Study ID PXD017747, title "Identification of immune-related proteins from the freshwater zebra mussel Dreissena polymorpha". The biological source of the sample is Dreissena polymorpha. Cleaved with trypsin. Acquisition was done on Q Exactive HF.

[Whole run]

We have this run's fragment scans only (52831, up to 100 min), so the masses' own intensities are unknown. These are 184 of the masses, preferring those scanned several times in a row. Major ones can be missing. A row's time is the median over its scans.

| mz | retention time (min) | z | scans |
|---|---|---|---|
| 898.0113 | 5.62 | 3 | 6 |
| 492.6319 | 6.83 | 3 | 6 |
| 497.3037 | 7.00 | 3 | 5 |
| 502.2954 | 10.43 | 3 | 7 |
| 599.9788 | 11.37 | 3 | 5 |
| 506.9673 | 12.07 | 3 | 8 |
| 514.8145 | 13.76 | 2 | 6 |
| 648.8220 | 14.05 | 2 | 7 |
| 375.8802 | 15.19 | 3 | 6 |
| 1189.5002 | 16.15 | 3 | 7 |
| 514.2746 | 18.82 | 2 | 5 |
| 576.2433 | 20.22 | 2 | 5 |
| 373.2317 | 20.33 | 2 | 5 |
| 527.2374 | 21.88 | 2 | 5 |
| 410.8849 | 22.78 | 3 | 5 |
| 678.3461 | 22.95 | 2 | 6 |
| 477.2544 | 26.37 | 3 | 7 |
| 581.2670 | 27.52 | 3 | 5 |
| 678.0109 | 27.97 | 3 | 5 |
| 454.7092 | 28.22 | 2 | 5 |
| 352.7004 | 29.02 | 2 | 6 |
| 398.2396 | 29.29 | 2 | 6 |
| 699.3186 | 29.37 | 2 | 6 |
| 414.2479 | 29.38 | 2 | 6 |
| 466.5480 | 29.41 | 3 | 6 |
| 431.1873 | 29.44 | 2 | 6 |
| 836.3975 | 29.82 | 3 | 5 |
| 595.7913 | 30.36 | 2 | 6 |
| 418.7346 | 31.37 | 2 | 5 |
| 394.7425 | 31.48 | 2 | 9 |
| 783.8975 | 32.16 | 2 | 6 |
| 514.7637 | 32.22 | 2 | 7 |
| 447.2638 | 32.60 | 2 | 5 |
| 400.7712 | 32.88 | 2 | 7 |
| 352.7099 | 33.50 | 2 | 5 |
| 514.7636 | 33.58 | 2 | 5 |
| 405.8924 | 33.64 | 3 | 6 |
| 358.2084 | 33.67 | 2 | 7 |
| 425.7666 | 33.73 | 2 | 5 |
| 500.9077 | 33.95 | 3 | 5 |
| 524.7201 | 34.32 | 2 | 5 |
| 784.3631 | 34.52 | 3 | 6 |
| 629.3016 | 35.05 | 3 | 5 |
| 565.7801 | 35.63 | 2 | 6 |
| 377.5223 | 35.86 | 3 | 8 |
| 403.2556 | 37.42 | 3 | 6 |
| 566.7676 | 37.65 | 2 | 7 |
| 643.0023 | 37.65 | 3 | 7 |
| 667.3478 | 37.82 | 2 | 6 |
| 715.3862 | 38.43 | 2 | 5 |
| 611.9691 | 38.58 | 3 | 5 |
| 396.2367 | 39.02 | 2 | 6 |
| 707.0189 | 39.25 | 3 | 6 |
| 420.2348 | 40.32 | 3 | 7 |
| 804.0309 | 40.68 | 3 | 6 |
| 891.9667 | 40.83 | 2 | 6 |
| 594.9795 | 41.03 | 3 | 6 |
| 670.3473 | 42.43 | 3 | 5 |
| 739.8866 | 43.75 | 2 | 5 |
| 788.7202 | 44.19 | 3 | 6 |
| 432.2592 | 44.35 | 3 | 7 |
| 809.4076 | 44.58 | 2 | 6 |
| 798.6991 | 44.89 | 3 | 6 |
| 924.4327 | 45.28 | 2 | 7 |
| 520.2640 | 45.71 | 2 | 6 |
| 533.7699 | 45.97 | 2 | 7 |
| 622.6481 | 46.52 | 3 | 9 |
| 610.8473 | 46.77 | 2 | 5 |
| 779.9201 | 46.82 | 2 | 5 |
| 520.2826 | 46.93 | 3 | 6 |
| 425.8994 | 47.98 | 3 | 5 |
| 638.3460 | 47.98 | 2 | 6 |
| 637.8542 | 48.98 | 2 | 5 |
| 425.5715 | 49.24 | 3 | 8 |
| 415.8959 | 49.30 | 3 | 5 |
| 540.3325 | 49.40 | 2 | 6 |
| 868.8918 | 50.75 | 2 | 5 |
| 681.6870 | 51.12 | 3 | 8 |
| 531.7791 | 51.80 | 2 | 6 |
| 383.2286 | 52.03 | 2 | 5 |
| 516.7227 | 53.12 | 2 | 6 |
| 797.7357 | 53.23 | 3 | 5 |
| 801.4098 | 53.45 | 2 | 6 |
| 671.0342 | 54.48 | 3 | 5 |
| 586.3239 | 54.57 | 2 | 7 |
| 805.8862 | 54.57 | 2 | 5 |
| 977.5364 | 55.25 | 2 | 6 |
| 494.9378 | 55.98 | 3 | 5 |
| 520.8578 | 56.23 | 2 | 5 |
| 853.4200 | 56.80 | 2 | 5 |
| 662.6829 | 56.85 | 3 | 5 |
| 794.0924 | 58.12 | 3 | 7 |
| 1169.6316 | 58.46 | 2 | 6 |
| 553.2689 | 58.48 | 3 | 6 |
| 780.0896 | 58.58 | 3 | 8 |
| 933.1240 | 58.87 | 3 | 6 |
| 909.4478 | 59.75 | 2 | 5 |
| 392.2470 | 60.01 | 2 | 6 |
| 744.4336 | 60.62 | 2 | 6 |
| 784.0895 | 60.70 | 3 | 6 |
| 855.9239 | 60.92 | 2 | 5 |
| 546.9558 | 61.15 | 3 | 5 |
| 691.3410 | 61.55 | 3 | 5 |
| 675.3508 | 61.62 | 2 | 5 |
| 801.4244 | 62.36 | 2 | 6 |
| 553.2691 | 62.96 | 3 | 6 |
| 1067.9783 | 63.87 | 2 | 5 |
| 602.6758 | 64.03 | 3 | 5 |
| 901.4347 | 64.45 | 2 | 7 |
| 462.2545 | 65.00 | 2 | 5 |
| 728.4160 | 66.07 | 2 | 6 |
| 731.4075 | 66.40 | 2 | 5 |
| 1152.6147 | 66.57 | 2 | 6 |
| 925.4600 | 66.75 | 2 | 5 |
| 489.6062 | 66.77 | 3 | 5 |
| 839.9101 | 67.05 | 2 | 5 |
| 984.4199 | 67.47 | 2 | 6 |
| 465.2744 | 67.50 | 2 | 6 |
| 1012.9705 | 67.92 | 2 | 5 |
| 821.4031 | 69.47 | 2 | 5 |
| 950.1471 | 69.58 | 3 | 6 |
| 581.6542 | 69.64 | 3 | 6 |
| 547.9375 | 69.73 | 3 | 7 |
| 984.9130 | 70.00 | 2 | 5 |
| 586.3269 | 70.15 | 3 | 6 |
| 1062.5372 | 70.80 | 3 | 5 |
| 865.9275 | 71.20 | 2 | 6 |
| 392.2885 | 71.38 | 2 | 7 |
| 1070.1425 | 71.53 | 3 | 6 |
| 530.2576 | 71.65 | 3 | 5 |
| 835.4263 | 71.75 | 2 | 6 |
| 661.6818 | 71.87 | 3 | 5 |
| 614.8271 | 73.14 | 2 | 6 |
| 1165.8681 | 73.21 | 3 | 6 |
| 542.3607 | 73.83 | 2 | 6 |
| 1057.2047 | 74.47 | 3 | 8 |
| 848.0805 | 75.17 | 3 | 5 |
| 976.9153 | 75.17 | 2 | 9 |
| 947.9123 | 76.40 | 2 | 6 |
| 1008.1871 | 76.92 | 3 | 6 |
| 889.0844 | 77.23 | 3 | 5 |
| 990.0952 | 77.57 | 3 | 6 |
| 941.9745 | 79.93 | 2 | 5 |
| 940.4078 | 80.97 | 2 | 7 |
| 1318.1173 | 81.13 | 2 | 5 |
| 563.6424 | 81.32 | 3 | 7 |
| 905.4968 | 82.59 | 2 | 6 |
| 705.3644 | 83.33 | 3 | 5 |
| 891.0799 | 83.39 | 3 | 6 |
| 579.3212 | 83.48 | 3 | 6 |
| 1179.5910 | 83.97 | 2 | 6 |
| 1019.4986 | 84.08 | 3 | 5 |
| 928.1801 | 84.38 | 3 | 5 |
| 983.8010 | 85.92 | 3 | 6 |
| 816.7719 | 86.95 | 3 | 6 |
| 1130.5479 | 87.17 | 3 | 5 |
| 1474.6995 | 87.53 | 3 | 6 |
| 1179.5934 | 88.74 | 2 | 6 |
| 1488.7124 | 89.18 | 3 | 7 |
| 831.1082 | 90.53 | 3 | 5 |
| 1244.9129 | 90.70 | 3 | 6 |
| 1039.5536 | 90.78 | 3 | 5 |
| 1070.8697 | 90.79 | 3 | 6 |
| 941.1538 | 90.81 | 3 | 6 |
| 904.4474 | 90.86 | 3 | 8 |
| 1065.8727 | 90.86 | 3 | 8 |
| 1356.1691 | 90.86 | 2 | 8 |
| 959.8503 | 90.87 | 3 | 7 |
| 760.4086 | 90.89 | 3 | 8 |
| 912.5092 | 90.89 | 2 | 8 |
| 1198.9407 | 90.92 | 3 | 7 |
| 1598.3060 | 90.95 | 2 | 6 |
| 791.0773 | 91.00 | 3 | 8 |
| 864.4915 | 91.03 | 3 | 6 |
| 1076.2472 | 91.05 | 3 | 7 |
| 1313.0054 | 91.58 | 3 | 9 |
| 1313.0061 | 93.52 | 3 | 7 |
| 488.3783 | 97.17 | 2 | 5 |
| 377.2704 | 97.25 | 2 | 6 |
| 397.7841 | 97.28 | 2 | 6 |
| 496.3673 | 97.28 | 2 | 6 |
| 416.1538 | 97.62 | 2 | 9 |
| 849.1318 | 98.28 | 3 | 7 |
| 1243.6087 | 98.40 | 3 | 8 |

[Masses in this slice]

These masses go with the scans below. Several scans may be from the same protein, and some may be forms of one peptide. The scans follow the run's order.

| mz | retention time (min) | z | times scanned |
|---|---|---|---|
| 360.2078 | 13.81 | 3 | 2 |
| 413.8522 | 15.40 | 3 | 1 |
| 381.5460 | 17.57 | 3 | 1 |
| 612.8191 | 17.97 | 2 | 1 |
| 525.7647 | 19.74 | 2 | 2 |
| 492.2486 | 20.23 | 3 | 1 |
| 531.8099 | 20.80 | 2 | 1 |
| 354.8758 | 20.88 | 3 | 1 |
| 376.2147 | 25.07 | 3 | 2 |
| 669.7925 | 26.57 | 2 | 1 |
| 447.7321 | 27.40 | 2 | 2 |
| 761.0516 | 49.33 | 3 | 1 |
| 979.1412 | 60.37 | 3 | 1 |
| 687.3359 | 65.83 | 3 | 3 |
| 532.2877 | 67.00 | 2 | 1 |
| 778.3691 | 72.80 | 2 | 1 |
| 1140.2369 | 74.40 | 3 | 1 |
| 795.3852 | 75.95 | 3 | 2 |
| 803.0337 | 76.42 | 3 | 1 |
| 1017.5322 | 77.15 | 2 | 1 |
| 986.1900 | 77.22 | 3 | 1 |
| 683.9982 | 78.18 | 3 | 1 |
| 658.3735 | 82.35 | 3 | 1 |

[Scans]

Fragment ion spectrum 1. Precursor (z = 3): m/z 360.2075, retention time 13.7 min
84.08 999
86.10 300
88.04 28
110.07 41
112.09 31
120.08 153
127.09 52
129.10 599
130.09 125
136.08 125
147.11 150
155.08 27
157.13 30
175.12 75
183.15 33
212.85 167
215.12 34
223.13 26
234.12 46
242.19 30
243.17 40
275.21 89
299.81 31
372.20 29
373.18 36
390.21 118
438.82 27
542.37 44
Interpreted peaks: y_1 = 147.11, y_2 = 275.21, y_4^2+ = 243.17, y_5 = 542.37, b_3 = 390.21, y_1-H2O = 129.10, y_1-NH3 = 130.09, b_3-H2O = 372.20, b_3-NH3 = 373.18, Imm-K-NH3 = 84.08, Imm-L/I = 86.10, Imm-F = 120.08
Candidates:
* KNFM(ox)GPLKK	0.99

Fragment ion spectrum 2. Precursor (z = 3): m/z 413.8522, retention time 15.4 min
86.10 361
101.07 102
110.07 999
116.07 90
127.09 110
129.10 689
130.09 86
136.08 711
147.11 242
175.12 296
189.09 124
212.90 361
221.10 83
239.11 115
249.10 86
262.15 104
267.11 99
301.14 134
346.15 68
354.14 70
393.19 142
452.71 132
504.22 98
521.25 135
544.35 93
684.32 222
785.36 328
Interpreted peaks: y_1 = 175.12, y_2 = 262.15, y_3 = 393.19, y_4 = 521.25, y_5 = 684.32, y_6 = 785.36, b_2 = 189.09, y_4-NH3 = 504.22, y_7-H2O^2+ = 452.71, int HT-H2O = 221.10, int HT = 239.11, int EH-H2O = 249.10, int EH = 267.11, int SEH = 354.14, Imm-Q = 101.07, Imm-H = 110.07, Imm-Y = 136.08
Candidates:
* TSEHTYQMSR	0.99

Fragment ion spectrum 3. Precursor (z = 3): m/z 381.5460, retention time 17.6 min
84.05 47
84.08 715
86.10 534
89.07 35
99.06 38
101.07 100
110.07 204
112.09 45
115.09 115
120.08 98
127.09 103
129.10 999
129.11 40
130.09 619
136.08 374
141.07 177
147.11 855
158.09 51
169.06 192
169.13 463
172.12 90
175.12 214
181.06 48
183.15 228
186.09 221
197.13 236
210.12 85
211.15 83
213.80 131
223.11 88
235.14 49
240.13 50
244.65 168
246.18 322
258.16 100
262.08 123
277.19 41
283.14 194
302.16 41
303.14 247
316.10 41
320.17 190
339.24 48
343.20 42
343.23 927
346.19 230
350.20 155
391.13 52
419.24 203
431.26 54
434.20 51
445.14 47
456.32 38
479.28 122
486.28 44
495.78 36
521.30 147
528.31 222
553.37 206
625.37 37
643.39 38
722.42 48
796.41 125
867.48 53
Interpreted peaks: y_1 = 147.11, y_2 = 246.18, y_3 = 343.23, y_3^2+ = 172.12, y_4 = 456.32, y_5 = 553.37, y_5^2+ = 277.19, y_8^2+ = 479.28, b_2 = 186.09, y_1-H2O = 129.10, y_1-NH3 = 130.09, b_2-NH3 = 169.06, b_3-NH3 = 316.10, b_4-NH3 = 445.14, a_2 = 158.09, int KPI = 339.24, int NM(ox)E = 391.13, Imm-E-H2O = 84.05, Imm-K-NH3 = 84.08, Imm-L/I = 86.10
Candidates:
* ANM(ox)EKPIPVK	0.99

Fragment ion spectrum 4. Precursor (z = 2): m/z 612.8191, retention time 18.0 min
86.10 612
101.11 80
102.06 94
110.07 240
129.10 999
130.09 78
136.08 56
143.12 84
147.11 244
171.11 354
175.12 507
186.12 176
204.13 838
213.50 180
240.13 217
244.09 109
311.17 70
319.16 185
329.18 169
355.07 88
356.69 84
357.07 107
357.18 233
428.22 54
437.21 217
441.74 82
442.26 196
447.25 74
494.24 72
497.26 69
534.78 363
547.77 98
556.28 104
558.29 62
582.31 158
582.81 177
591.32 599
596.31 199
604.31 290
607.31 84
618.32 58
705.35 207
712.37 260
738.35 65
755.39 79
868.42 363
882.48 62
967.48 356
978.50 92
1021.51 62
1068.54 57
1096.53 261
Interpreted peaks: y_1 = 147.11, y_2 = 204.13, y_3 = 319.16, y_4 = 447.25, y_6 = 712.37, y_6^2+ = 356.69, y_8 = 882.48, y_8^2+ = 441.74, y_10 = 1068.54, y_10^2+ = 534.78, b_9 = 1021.51, y_1-NH3 = 130.09, y_5-NH3 = 558.29, y_9-H2O^2+ = 497.26, a_1 = 129.10, a_2 = 186.12, p-NH3^2+ = 604.31, int GI-CO = 143.12, int GI = 171.11, int GEG = 244.09, int GEGI = 357.18, int EGIH = 437.21, Imm-L/I = 86.10, Imm-K = 101.11, Imm-E = 102.06, Imm-H = 110.07
Candidates:
* (carb)-IGEGIHQKDGK	0.70

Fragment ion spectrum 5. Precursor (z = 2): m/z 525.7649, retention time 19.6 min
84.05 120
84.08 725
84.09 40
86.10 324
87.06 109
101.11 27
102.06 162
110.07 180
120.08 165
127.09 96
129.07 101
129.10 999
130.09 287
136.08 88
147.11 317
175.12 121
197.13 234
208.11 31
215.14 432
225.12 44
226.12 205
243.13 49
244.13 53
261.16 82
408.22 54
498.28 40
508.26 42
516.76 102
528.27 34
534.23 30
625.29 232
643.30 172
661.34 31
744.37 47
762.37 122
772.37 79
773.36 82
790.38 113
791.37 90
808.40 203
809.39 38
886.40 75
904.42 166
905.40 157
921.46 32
Interpreted peaks: y_1 = 147.11, y_2 = 261.16, y_3 = 408.22, y_6 = 808.40, b_2 = 243.13, b_4 = 528.27, b_5 = 643.30, b_6 = 790.38, b_7 = 904.42, y_1-H2O = 129.10, y_1-NH3 = 130.09, y_2-NH3 = 244.13, y_5-H2O = 661.34, y_6-NH3 = 791.37, b_2-H2O = 225.12, b_5-H2O = 625.29, b_6-H2O = 772.37, b_6-NH3 = 773.36, b_7-H2O = 886.40, a_1 = 102.06, a_2 = 215.14, a_6 = 762.37, p-H2O^2+ = 516.76, Imm-E-H2O = 84.05, Imm-K-NH3 = 84.08, Imm-L/I = 86.10, Imm-N = 87.06, Imm-K = 101.11, Imm-F = 120.08
Candidates:
* EIERDFNK	0.99

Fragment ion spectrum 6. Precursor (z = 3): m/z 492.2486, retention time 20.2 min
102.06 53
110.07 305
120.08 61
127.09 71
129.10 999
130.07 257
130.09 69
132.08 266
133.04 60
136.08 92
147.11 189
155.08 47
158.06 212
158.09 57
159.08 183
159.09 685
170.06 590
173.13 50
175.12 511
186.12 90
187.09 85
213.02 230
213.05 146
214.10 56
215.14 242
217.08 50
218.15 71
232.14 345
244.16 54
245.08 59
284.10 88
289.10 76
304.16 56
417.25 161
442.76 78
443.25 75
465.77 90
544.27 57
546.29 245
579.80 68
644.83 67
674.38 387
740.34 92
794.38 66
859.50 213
Interpreted peaks: y_1 = 175.12, y_2 = 304.16, y_3 = 417.25, y_4 = 546.29, y_5 = 674.38, y_7 = 859.50, y_8^2+ = 465.77, y_11^2+ = 644.83, y_1-NH3 = 158.09, b_2-NH3 = 284.10, Imm-E = 102.06, Imm-W = 159.09
Candidates:
* WNDEAGKKEIER	0.99

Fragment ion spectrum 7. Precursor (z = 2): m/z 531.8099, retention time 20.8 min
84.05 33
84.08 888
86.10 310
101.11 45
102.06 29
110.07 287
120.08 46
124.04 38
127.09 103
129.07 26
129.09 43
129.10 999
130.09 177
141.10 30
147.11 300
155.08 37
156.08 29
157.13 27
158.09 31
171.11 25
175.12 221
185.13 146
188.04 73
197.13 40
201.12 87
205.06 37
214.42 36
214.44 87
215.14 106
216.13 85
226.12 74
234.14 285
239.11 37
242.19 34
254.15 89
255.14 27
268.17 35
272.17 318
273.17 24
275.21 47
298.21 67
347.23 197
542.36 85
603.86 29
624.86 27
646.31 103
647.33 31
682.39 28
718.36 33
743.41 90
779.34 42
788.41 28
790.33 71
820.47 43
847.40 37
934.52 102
Relative to scan 1, the neutral mass is about 16.00 Da lighter. The peaks in common include that scan's y_1, y_2 and y_5.
Interpreted peaks: y_1 = 147.11, y_2 = 275.21, y_5 = 542.36, y_7 = 820.47, y_8 = 934.52, b_7 = 788.41, y_1-H2O = 129.10, y_1-NH3 = 130.09, b_2-NH3 = 226.12, a_1 = 101.11, Imm-K-NH3 = 84.08, Imm-L/I = 86.10, Imm-F = 120.08
Candidates:
* KNFMGPLKK	0.98

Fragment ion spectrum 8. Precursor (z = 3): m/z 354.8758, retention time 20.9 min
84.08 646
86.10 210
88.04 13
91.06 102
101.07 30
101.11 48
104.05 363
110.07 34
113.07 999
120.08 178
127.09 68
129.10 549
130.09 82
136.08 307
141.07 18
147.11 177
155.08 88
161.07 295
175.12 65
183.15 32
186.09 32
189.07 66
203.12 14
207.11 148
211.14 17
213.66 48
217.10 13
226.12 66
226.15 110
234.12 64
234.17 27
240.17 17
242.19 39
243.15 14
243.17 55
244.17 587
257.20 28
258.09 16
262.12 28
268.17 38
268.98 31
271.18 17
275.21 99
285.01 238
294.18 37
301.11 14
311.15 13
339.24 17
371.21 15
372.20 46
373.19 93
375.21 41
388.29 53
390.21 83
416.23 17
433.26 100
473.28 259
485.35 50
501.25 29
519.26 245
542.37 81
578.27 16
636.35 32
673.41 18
The same neutral mass as scan 7, at another charge and at about the same time. Shared peaks include scan 7's y_1, y_2 and y_5.
Interpreted peaks: y_1 = 147.11, y_2 = 275.21, y_3 = 388.29, y_4 = 485.35, y_4^2+ = 243.17, y_5 = 542.37, y_6 = 673.41, b_2 = 243.15, b_3 = 390.21, b_5 = 578.27, y_1-H2O = 129.10, y_1-NH3 = 130.09, y_2-H2O = 257.20, b_2-NH3 = 226.12, b_2-H2O^2+ = 113.07, b_3-H2O = 372.20, b_3-NH3 = 373.19, a_1 = 101.11, int GPL = 268.17, int PLK = 339.24, Imm-K-NH3 = 84.08, Imm-L/I = 86.10, Imm-M = 104.05, Imm-F = 120.08
Candidates:
* KNFMGPLKK	0.99

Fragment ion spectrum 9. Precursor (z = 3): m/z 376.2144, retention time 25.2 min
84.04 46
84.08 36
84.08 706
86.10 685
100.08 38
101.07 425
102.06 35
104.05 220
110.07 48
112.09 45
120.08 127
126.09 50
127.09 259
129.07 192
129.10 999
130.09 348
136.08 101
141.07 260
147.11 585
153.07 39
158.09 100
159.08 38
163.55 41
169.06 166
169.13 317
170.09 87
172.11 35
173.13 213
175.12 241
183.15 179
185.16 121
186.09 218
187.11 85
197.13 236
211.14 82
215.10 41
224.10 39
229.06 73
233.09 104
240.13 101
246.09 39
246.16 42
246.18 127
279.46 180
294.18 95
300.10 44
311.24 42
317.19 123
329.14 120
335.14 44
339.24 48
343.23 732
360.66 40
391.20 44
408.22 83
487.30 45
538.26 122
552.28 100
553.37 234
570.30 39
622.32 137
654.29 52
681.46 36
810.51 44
Compared with scan 3, this peptide measures about 15.99 Da lighter. Shared peaks include that scan's b_2, y_1, y_2, y_3 and y_5.
Interpreted peaks: y_1 = 147.11, y_2 = 246.18, y_3 = 343.23, y_5 = 553.37, y_6 = 681.46, y_7 = 810.51, b_2 = 186.09, y_1-H2O = 129.10, y_1-NH3 = 130.09, b_2-NH3 = 169.06, b_3-NH3 = 300.10, b_6-NH3 = 654.29, a_2 = 158.09, int KPI = 339.24, Imm-E-H2O = 84.04, Imm-K-NH3 = 84.08, Imm-L/I = 86.10, Imm-E = 102.06, Imm-M = 104.05
Candidates:
* ANMEKPIPVK	0.99

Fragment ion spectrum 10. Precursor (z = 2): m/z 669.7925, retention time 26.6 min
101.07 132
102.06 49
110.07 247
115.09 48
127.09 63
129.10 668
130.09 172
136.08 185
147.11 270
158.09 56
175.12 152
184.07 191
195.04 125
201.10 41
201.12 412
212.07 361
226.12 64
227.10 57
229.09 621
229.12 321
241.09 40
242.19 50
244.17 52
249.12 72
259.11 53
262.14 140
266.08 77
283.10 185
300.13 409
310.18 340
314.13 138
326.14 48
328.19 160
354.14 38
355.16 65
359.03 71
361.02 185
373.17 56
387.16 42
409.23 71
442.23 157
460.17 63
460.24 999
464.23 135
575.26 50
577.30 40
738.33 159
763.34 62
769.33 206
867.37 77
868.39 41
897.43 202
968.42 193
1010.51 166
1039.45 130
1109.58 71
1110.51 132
Interpreted peaks: y_1 = 147.11, y_2 = 262.14, y_4 = 460.24, y_5 = 575.26, y_6 = 738.33, y_7 = 867.37, y_8 = 968.42, y_9 = 1039.45, b_2 = 229.09, b_3 = 300.13, y_1-H2O = 129.10, y_1-NH3 = 130.09, y_4-H2O = 442.23, b_2-NH3 = 212.07, b_3-NH3 = 283.10, b_4-NH3 = 354.14, int DPT = 314.13, int AATE = 373.17, Imm-E = 102.06, Imm-Y = 136.08
Candidates:
* NNAATEYDPTDK	0.99

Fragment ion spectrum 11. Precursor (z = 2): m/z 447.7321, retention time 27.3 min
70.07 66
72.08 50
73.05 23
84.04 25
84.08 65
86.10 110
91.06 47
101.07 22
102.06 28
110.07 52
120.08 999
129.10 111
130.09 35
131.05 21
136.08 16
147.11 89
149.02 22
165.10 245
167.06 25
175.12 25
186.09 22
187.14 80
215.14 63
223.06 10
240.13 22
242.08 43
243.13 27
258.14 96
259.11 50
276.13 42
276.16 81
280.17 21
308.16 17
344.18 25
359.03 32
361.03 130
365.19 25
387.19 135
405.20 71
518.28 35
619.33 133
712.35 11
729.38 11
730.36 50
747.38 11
Interpreted peaks: y_1 = 147.11, y_3 = 405.20, y_4 = 518.28, y_5 = 619.33, y_6 = 747.38, b_2 = 276.13, y_1-H2O = 129.10, y_1-NH3 = 130.09, y_2-H2O = 258.14, y_3-H2O = 387.19, y_6-H2O = 729.38, y_6-NH3 = 730.36, y_6-H2O^2+ = 365.19, b_2-NH3 = 259.11, int TI-CO = 187.14, int TI = 215.14, int IE = 243.13, int TIE = 344.18, Imm-E-H2O = 84.04, Imm-K-NH3 = 84.08, Imm-L/I = 86.10, Imm-Q = 101.07, Imm-E = 102.06, Imm-F = 120.08
Candidates:
* FQTIEEK	0.99

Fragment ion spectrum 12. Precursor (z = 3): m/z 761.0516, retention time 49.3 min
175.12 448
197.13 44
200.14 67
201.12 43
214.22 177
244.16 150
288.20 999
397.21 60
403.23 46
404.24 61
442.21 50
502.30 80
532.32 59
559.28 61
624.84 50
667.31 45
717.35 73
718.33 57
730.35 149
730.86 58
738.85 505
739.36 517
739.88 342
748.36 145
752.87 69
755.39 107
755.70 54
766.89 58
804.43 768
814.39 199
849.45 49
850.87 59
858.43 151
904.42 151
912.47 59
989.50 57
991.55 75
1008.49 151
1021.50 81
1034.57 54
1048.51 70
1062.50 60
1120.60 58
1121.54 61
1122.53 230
Interpreted peaks: y_1 = 175.12, y_7 = 804.43, y_9 = 1048.51, y_13^2+ = 766.89, y_18^2+ = 1062.50, b_6 = 748.36, b_12^2+ = 738.85, b_15^2+ = 904.42, b_6-H2O = 730.35, b_14-NH3^2+ = 814.39, b_12^2+ iso1 = 739.36
Candidates:
* RFEVTDRTNIEDPAYLNAR isolated at M+1	0.90

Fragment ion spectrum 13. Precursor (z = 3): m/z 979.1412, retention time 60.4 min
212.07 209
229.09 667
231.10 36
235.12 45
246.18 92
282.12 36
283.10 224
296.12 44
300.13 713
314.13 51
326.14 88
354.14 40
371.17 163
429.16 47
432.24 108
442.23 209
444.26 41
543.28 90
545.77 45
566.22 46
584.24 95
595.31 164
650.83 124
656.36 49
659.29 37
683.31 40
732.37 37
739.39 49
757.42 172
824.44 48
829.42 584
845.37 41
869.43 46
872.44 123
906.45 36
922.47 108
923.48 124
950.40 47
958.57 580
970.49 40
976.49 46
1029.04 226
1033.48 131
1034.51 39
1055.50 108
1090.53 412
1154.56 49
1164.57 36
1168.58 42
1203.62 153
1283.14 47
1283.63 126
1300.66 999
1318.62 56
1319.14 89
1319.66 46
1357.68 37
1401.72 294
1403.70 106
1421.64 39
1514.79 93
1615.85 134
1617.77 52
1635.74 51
Interpreted peaks: y_2 = 246.18, y_4 = 432.24, y_5 = 595.31, y_6 = 732.37, y_7 = 829.42, y_8 = 976.49, y_10 = 1090.53, y_10^2+ = 545.77, y_11 = 1203.62, y_12 = 1300.66, y_12^2+ = 650.83, y_13 = 1401.72, y_14 = 1514.79, y_15 = 1615.85, y_19^2+ = 1029.04, y_23^2+ = 1283.14, b_2 = 229.09, b_3 = 300.13, b_4 = 371.17, b_13 = 1421.64, b_15 = 1635.74, y_12-NH3 = 1283.63, b_2-NH3 = 212.07, b_3-H2O = 282.12, b_3-NH3 = 283.10, b_4-NH3 = 354.14, int TE = 231.10, int PH = 235.12, int DPT-H2O = 296.12, int DPT = 314.13, int DPTD = 429.16, int PTDK = 442.23, int PTDKT = 543.28, int PHYGE = 584.24, int PTDKTI = 656.36, int PHYGEV = 683.31
Candidates:
* NNAATEYDPTDKTITPLGGFPHYGEVK	0.99

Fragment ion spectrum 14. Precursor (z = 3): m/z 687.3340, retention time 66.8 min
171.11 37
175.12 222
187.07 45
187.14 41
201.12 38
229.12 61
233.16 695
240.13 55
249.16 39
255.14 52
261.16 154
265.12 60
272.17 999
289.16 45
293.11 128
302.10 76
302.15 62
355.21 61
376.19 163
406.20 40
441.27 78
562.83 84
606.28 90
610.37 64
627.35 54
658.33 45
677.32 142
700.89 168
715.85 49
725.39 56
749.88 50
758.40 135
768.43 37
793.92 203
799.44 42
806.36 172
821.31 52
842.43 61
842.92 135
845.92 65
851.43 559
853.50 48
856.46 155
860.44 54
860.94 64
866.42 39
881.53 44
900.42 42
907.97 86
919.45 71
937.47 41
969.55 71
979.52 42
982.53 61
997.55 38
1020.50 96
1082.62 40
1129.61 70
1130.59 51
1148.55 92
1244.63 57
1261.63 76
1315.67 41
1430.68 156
Interpreted peaks: y_1 = 175.12, y_2 = 272.17, y_7 = 866.42, y_15^2+ = 900.42, b_2 = 261.16, b_3 = 376.19, y_2-NH3 = 255.14, y_3-H3PO4 = 355.21, y_8-H3PO4 = 881.53, y_8-H3PO4^2+ = 441.27, y_10-H3PO4^2+ = 562.83, y_11-H3PO4^2+ = 627.35, y_12-H3PO4^2+ = 700.89, y_13-H3PO4^2+ = 758.40, y_14-H3PO4^2+ = 793.92, y_15-H3PO4^2+ = 851.43, y_16-H3PO4^2+ = 907.97, b_15-H3PO4^2+ = 845.92, a_2 = 233.16, int DA = 187.07, int IS = 201.12, int LD = 229.12, int DAD = 302.10
Candidates:
* FLDADFEKDISGRIT(ph)PR	0.95

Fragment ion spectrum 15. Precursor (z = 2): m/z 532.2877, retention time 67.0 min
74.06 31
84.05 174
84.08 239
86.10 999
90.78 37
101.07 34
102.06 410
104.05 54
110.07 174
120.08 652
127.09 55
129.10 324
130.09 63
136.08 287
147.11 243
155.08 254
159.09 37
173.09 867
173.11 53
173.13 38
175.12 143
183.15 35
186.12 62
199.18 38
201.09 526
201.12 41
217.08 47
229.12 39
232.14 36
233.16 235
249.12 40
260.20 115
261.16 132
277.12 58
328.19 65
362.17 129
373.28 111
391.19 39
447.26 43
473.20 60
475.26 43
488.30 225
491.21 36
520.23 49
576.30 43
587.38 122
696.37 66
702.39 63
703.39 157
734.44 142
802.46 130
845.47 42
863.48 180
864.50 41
Interpreted peaks: y_1 = 147.11, y_2 = 260.20, y_3 = 373.28, y_4 = 488.30, y_5 = 587.38, y_6 = 734.44, y_7 = 863.48, b_2 = 201.09, y_1-H2O = 129.10, y_1-NH3 = 130.09, y_7-H2O = 845.47, a_2 = 173.09, int DL = 229.12, int EF-CO = 249.12, int EF = 277.12, int VDL = 328.19, int FVD = 362.17, int FVDL = 475.26, int EFVD = 491.21, Imm-E-H2O = 84.05, Imm-K-NH3 = 84.08, Imm-L/I = 86.10, Imm-E = 102.06, Imm-F = 120.08
Candidates:
* AEEFVDLIK	0.99

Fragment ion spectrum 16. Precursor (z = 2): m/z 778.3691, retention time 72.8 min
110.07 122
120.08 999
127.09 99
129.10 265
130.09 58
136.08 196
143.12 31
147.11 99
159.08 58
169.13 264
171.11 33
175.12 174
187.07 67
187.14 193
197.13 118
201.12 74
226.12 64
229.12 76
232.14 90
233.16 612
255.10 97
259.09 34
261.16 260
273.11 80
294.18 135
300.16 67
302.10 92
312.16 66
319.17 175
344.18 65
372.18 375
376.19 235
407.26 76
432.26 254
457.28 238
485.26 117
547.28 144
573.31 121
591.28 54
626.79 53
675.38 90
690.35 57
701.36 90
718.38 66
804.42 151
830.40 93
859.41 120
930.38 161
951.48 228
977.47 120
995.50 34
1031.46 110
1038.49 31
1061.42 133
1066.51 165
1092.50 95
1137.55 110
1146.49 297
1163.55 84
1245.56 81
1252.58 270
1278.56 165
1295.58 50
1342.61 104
Interpreted peaks: no assignments
Candidates: unassigned

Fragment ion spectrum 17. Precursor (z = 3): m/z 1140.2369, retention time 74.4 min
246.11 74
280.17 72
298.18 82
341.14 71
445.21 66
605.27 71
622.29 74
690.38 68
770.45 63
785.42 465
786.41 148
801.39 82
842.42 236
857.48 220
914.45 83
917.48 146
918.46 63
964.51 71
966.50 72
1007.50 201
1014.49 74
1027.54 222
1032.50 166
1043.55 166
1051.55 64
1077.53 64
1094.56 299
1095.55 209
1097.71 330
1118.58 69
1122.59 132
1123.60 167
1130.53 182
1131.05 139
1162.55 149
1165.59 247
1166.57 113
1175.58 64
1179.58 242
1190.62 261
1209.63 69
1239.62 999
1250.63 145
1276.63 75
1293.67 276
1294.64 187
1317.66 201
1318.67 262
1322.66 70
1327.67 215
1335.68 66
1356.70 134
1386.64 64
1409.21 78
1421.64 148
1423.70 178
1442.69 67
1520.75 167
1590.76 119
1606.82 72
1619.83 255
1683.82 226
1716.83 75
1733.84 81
Interpreted peaks: y_5^2+ = 280.17, y_7 = 785.42, y_8 = 914.45, y_9 = 1027.54, y_11 = 1239.62, y_12 = 1386.64, y_15 = 1683.82, y_15^2+ = 842.42, b_5 = 622.29, b_8 = 917.48, b_9 = 1032.50, b_10 = 1179.58, b_11 = 1276.63, b_16 = 1733.84, y_12-CH4SO = 1322.66, y_13-CH4SO = 1423.70, b_5-NH3 = 605.27, b_7-NH3 = 801.39, b_9-H2O = 1014.49, b_10-NH3 = 1162.55, b_16-NH3 = 1716.83, b_19-NH3^2+ = 1007.50, int PVT = 298.18, int DQP = 341.14, int PVTM(ox) = 445.21
Candidates:
* QLHDQPVVDFPSSSPVPVTM(ox)PDLEPEEIAAR isolated at M+2	0.90

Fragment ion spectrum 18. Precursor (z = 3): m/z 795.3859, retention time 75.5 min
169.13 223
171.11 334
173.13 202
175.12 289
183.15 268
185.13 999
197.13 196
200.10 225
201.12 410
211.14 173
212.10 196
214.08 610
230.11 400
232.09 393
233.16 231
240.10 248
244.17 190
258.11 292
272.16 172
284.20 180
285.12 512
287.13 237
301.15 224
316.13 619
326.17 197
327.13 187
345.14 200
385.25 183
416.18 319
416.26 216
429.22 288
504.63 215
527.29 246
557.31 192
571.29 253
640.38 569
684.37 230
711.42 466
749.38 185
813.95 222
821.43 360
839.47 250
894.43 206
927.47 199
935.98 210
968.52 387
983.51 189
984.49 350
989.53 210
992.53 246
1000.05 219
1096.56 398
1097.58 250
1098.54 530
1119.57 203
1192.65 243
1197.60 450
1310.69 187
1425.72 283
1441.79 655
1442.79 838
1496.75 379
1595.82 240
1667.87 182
Interpreted peaks: y_4 = 571.29, y_5 = 684.37, y_6 = 821.43, y_7 = 984.49, y_8 = 1098.54, y_9 = 1197.60, y_10 = 1310.69, y_11 = 1425.72, y_12 = 1496.75, y_13 = 1595.82, b_3 = 232.09, b_3-H2O = 214.08, b_4-H2O = 285.12, int SAA-H2O = 212.10, int SAA = 230.11, int AAD = 258.11, int GSAA = 287.13, int TQA = 301.15, int DTQ-H2O = 327.13, int DTQ = 345.14, int ADTQ = 416.18
Candidates:
* SGSAADTQAVADIVNYHLNFYK	0.99

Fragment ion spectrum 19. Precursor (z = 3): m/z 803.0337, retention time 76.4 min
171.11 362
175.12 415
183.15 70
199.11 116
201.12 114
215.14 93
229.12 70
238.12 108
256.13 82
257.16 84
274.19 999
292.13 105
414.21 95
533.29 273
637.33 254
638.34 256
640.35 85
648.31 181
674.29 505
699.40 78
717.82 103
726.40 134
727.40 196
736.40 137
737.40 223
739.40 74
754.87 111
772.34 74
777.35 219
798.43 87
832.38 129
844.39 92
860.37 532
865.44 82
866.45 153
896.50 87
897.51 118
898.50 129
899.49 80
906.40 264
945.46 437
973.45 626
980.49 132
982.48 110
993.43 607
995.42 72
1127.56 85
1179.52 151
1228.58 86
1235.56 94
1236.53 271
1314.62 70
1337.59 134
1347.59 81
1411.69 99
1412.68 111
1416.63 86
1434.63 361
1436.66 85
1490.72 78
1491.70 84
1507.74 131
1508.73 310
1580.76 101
Interpreted peaks: y_1 = 175.12, y_2 = 274.19, y_4 = 533.29, y_5 = 648.31, y_6 = 777.35, y_7 = 906.40, y_8 = 993.43, y_10 = 1236.53, y_12 = 1434.63, y_12^2+ = 717.82, b_5 = 674.29, b_6 = 860.37, b_7 = 973.45, b_10 = 1228.58, y_2-NH3 = 257.16, y_12-H2O = 1416.63, a_6 = 832.38, a_7 = 945.46, int PT-CO = 171.11, int PT = 199.11, int PTG-H2O = 238.12, int PTG = 256.13
Candidates:
* DRC(cam)LEWLPTGWSEEDC(cam)VVR	0.99

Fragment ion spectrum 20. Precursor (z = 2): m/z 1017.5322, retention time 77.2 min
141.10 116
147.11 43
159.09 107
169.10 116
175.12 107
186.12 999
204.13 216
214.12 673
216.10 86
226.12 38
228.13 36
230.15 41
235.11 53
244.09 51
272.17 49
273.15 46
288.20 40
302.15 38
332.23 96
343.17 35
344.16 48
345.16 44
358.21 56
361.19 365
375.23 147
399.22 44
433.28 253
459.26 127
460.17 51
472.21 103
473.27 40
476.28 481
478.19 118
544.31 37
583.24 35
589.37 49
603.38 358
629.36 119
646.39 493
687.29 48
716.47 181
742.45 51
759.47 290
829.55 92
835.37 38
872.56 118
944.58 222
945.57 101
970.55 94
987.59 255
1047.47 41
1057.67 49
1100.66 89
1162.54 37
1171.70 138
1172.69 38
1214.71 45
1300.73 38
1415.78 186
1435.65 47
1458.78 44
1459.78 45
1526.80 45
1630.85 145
Interpreted peaks: y_1 = 147.11, y_2 = 204.13, y_3 = 375.23, y_4 = 476.28, y_5 = 589.37, y_6 = 646.39, y_7 = 759.47, y_8 = 872.56, y_9 = 987.59, y_10 = 1100.66, y_11 = 1214.71, y_13 = 1458.78, b_2 = 214.12, b_3 = 361.19, b_9 = 1047.47, y_3-NH3 = 358.21, y_4-NH3 = 459.26, y_6-NH3 = 629.36, y_7-NH3 = 742.45, y_9-NH3 = 970.55, b_3-NH3 = 344.16, a_2 = 186.12, int SQ = 216.10, int NI = 228.13, int FS = 235.11, int QD = 244.09, int TK(carb) = 273.15, int DIIG = 399.22, int FSQD = 478.19, y_13 iso1 = 1459.78
Candidates:
* NVFSQDENIDIIGITK(carb)GK	0.90

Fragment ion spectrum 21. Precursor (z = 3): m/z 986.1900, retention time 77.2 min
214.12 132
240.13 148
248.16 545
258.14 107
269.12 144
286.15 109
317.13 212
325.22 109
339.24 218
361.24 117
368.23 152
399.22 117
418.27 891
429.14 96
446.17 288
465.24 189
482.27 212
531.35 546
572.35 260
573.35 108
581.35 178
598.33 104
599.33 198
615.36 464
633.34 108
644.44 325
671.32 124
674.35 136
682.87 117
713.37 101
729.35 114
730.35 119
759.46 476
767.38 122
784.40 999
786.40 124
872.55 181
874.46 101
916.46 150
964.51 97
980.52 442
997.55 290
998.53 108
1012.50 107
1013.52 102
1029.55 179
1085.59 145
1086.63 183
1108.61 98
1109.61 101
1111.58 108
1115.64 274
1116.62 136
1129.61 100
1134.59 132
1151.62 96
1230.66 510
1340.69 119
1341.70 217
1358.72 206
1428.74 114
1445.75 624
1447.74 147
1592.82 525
Interpreted peaks: y_2 = 248.16, y_3 = 361.24, y_4 = 418.27, y_5 = 531.35, y_6 = 644.44, y_7 = 759.46, y_8 = 872.55, y_10 = 1115.64, y_11 = 1230.66, y_12 = 1358.72, y_13 = 1445.75, y_14 = 1592.82, b_3 = 317.13, b_4 = 446.17, b_6 = 671.32, b_7 = 784.40, b_9 = 980.52, b_10 = 1151.62, b_11^2+ = 633.34, b_12^2+ = 682.87, y_12-H2O = 1340.69, y_12-NH3 = 1341.70, y_13-NH3 = 1428.74, y_18-H2O^2+ = 1029.55, b_4-NH3 = 429.14, b_7-NH3 = 767.38, b_10-NH3 = 1134.59, b_12-NH3^2+ = 674.35, int NV = 214.12, int EK-H2O = 240.13, int EK = 258.14, int K(carb)N = 286.15, int KPI = 339.24, int DIIG = 399.22, int PVK(carb)N = 482.27
Candidates:
* ANMEKPIPVK(carb)NVFSQDENIDIIGITK	0.90

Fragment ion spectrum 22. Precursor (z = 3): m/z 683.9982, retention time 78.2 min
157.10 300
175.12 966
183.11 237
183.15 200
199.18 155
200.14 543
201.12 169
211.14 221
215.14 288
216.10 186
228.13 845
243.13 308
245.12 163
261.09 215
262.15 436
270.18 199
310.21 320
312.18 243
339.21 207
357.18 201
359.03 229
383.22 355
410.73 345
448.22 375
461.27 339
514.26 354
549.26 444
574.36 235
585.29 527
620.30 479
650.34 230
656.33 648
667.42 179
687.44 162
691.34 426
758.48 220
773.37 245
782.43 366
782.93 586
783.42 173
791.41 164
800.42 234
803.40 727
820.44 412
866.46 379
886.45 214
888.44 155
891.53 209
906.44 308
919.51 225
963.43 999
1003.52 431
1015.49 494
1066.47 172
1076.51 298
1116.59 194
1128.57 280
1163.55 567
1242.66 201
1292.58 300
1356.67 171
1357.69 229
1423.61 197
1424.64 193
Interpreted peaks: y_1 = 175.12, y_2 = 312.18, y_3 = 383.22, y_4 = 514.26, y_5 = 585.29, y_6 = 656.33, y_7 = 803.40, y_8 = 963.43, y_9 = 1076.51, y_10 = 1163.55, y_11 = 1292.58, y_12 = 1423.61, b_2 = 157.10, b_3 = 270.18, b_8 = 886.45, int NIE = 357.18
Candidates:
* GVLNIEMESLC(cam)FAAMAHR isolated at M+1	0.98

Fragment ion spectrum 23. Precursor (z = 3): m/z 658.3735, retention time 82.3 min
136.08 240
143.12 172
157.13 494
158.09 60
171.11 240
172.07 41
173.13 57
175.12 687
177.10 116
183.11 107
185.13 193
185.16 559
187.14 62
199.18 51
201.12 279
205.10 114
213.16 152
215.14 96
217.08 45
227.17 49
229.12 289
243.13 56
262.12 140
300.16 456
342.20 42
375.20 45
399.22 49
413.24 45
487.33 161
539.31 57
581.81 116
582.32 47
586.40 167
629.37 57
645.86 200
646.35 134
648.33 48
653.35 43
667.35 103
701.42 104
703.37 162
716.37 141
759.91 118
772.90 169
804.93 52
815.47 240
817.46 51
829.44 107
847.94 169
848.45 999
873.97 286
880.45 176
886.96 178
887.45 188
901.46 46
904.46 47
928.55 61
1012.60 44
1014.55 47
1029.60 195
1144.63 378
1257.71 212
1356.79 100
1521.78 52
Interpreted peaks: y_1 = 175.12, y_4 = 487.33, y_5 = 586.40, y_7 = 815.47, y_8 = 928.55, y_9 = 1029.60, y_10 = 1144.63, y_11 = 1257.71, y_12 = 1356.79, b_2 = 171.11, b_4 = 375.20, y_1-NH3 = 158.09, a_2 = 143.12, int GFG = 262.12, int GLE = 300.16, int LEV = 342.20, int GLEV = 399.22
Candidates:
* LGFGLEVIDTLNDVALKR	0.99

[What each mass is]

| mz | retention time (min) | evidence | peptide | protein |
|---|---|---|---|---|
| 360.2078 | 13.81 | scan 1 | KNFM(ox)GPLKK | Ribosomal protein L3 (A0A9D4LP06) |
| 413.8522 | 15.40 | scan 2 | TSEHTYQMSR | Syntaxin-binding protein 1 (A0A9D4IMD6) |
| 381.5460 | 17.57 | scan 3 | ANM(ox)EKPIPVK | Ribosomal protein L3 (A0A9D4LP06) |
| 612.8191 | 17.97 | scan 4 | (carb)-IGEGIHQKDGK (uncertain) | Ribosomal protein L3 (A0A9D4LP06), if the peptide is right |
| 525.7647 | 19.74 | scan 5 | EIERDFNK | Ribosomal protein L3 (A0A9D4LP06) |
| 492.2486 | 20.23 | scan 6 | WNDEAGKKEIER | Ribosomal protein L3 (A0A9D4LP06) |
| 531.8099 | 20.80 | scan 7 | KNFMGPLKK | Ribosomal protein L3 (A0A9D4LP06) |
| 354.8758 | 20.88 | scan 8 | KNFMGPLKK | Ribosomal protein L3 (A0A9D4LP06) |
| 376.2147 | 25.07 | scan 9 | ANMEKPIPVK | Ribosomal protein L3 (A0A9D4LP06) |
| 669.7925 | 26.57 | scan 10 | NNAATEYDPTDK | Ribosomal protein L3 (A0A9D4LP06) |
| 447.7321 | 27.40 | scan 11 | FQTIEEK | Ribosomal protein L3 (A0A9D4LP06) |
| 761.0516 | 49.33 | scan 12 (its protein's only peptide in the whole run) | RFEVTDRTNIEDPAYLNAR isolated at M+1 | RRM domain-containing protein (A0A9D4E723) (rests on one peptide) |
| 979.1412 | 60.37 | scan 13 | NNAATEYDPTDKTITPLGGFPHYGEVK | Ribosomal protein L3 (A0A9D4LP06) |
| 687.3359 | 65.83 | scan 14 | FLDADFEKDISGRIT(ph)PR | Nucleoside phosphorylase domain-containing protein (A0A9D3YPN7) |
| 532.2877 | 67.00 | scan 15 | AEEFVDLIK | non-specific protein-tyrosine kinase (A0A9D4H8F9) |
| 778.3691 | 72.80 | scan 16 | unlabelled | - |
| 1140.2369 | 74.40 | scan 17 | QLHDQPVVDFPSSSPVPVTM(ox)PDLEPEEIAAR isolated at M+2 | non-specific protein-tyrosine kinase (A0A9D4H8F9) |
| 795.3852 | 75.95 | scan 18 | SGSAADTQAVADIVNYHLNFYK | Proteasome subunit beta (A0A9D4GT30) |
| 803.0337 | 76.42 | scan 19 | DRC(cam)LEWLPTGWSEEDC(cam)VVR | C-type lectin domain-containing protein (A0A9D4GPR0) |
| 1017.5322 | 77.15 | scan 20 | NVFSQDENIDIIGITK(carb)GK | Ribosomal protein L3 (A0A9D4LP06) |
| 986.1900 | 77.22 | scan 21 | ANMEKPIPVK(carb)NVFSQDENIDIIGITK | Ribosomal protein L3 (A0A9D4LP06) |
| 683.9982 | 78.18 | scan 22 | GVLNIEMESLC(cam)FAAMAHR isolated at M+1 | Nucleoside phosphorylase domain-containing protein (A0A9D3YPN7) |
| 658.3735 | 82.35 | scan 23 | LGFGLEVIDTLNDVALKR | Uncharacterized protein (A0A9D4K2D6) |

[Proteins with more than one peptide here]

- Scans 1, 3, 5, 6, 7, 8, 9, 10, 11, 13, 20 and 21: 9 peptides of Ribosomal protein L3 (DPMN_024036, A0A9D4LP06). These scans cover residues 137-152, 199-226, 301-327 and 379-394 of its 403 residues. Scan 4 may belong here too.
- Scans 14 and 22: 2 peptides of Nucleoside phosphorylase domain-containing protein (DPMN_077983, A0A9D3YPN7). These scans cover residues 11-27 and 256-273 of its 323 residues.
- Scans 15 and 17: 2 peptides of non-specific protein-tyrosine kinase (DPMN_104811, A0A9D4H8F9). These scans cover residues 825-855 and 992-1000 of its 1096 residues.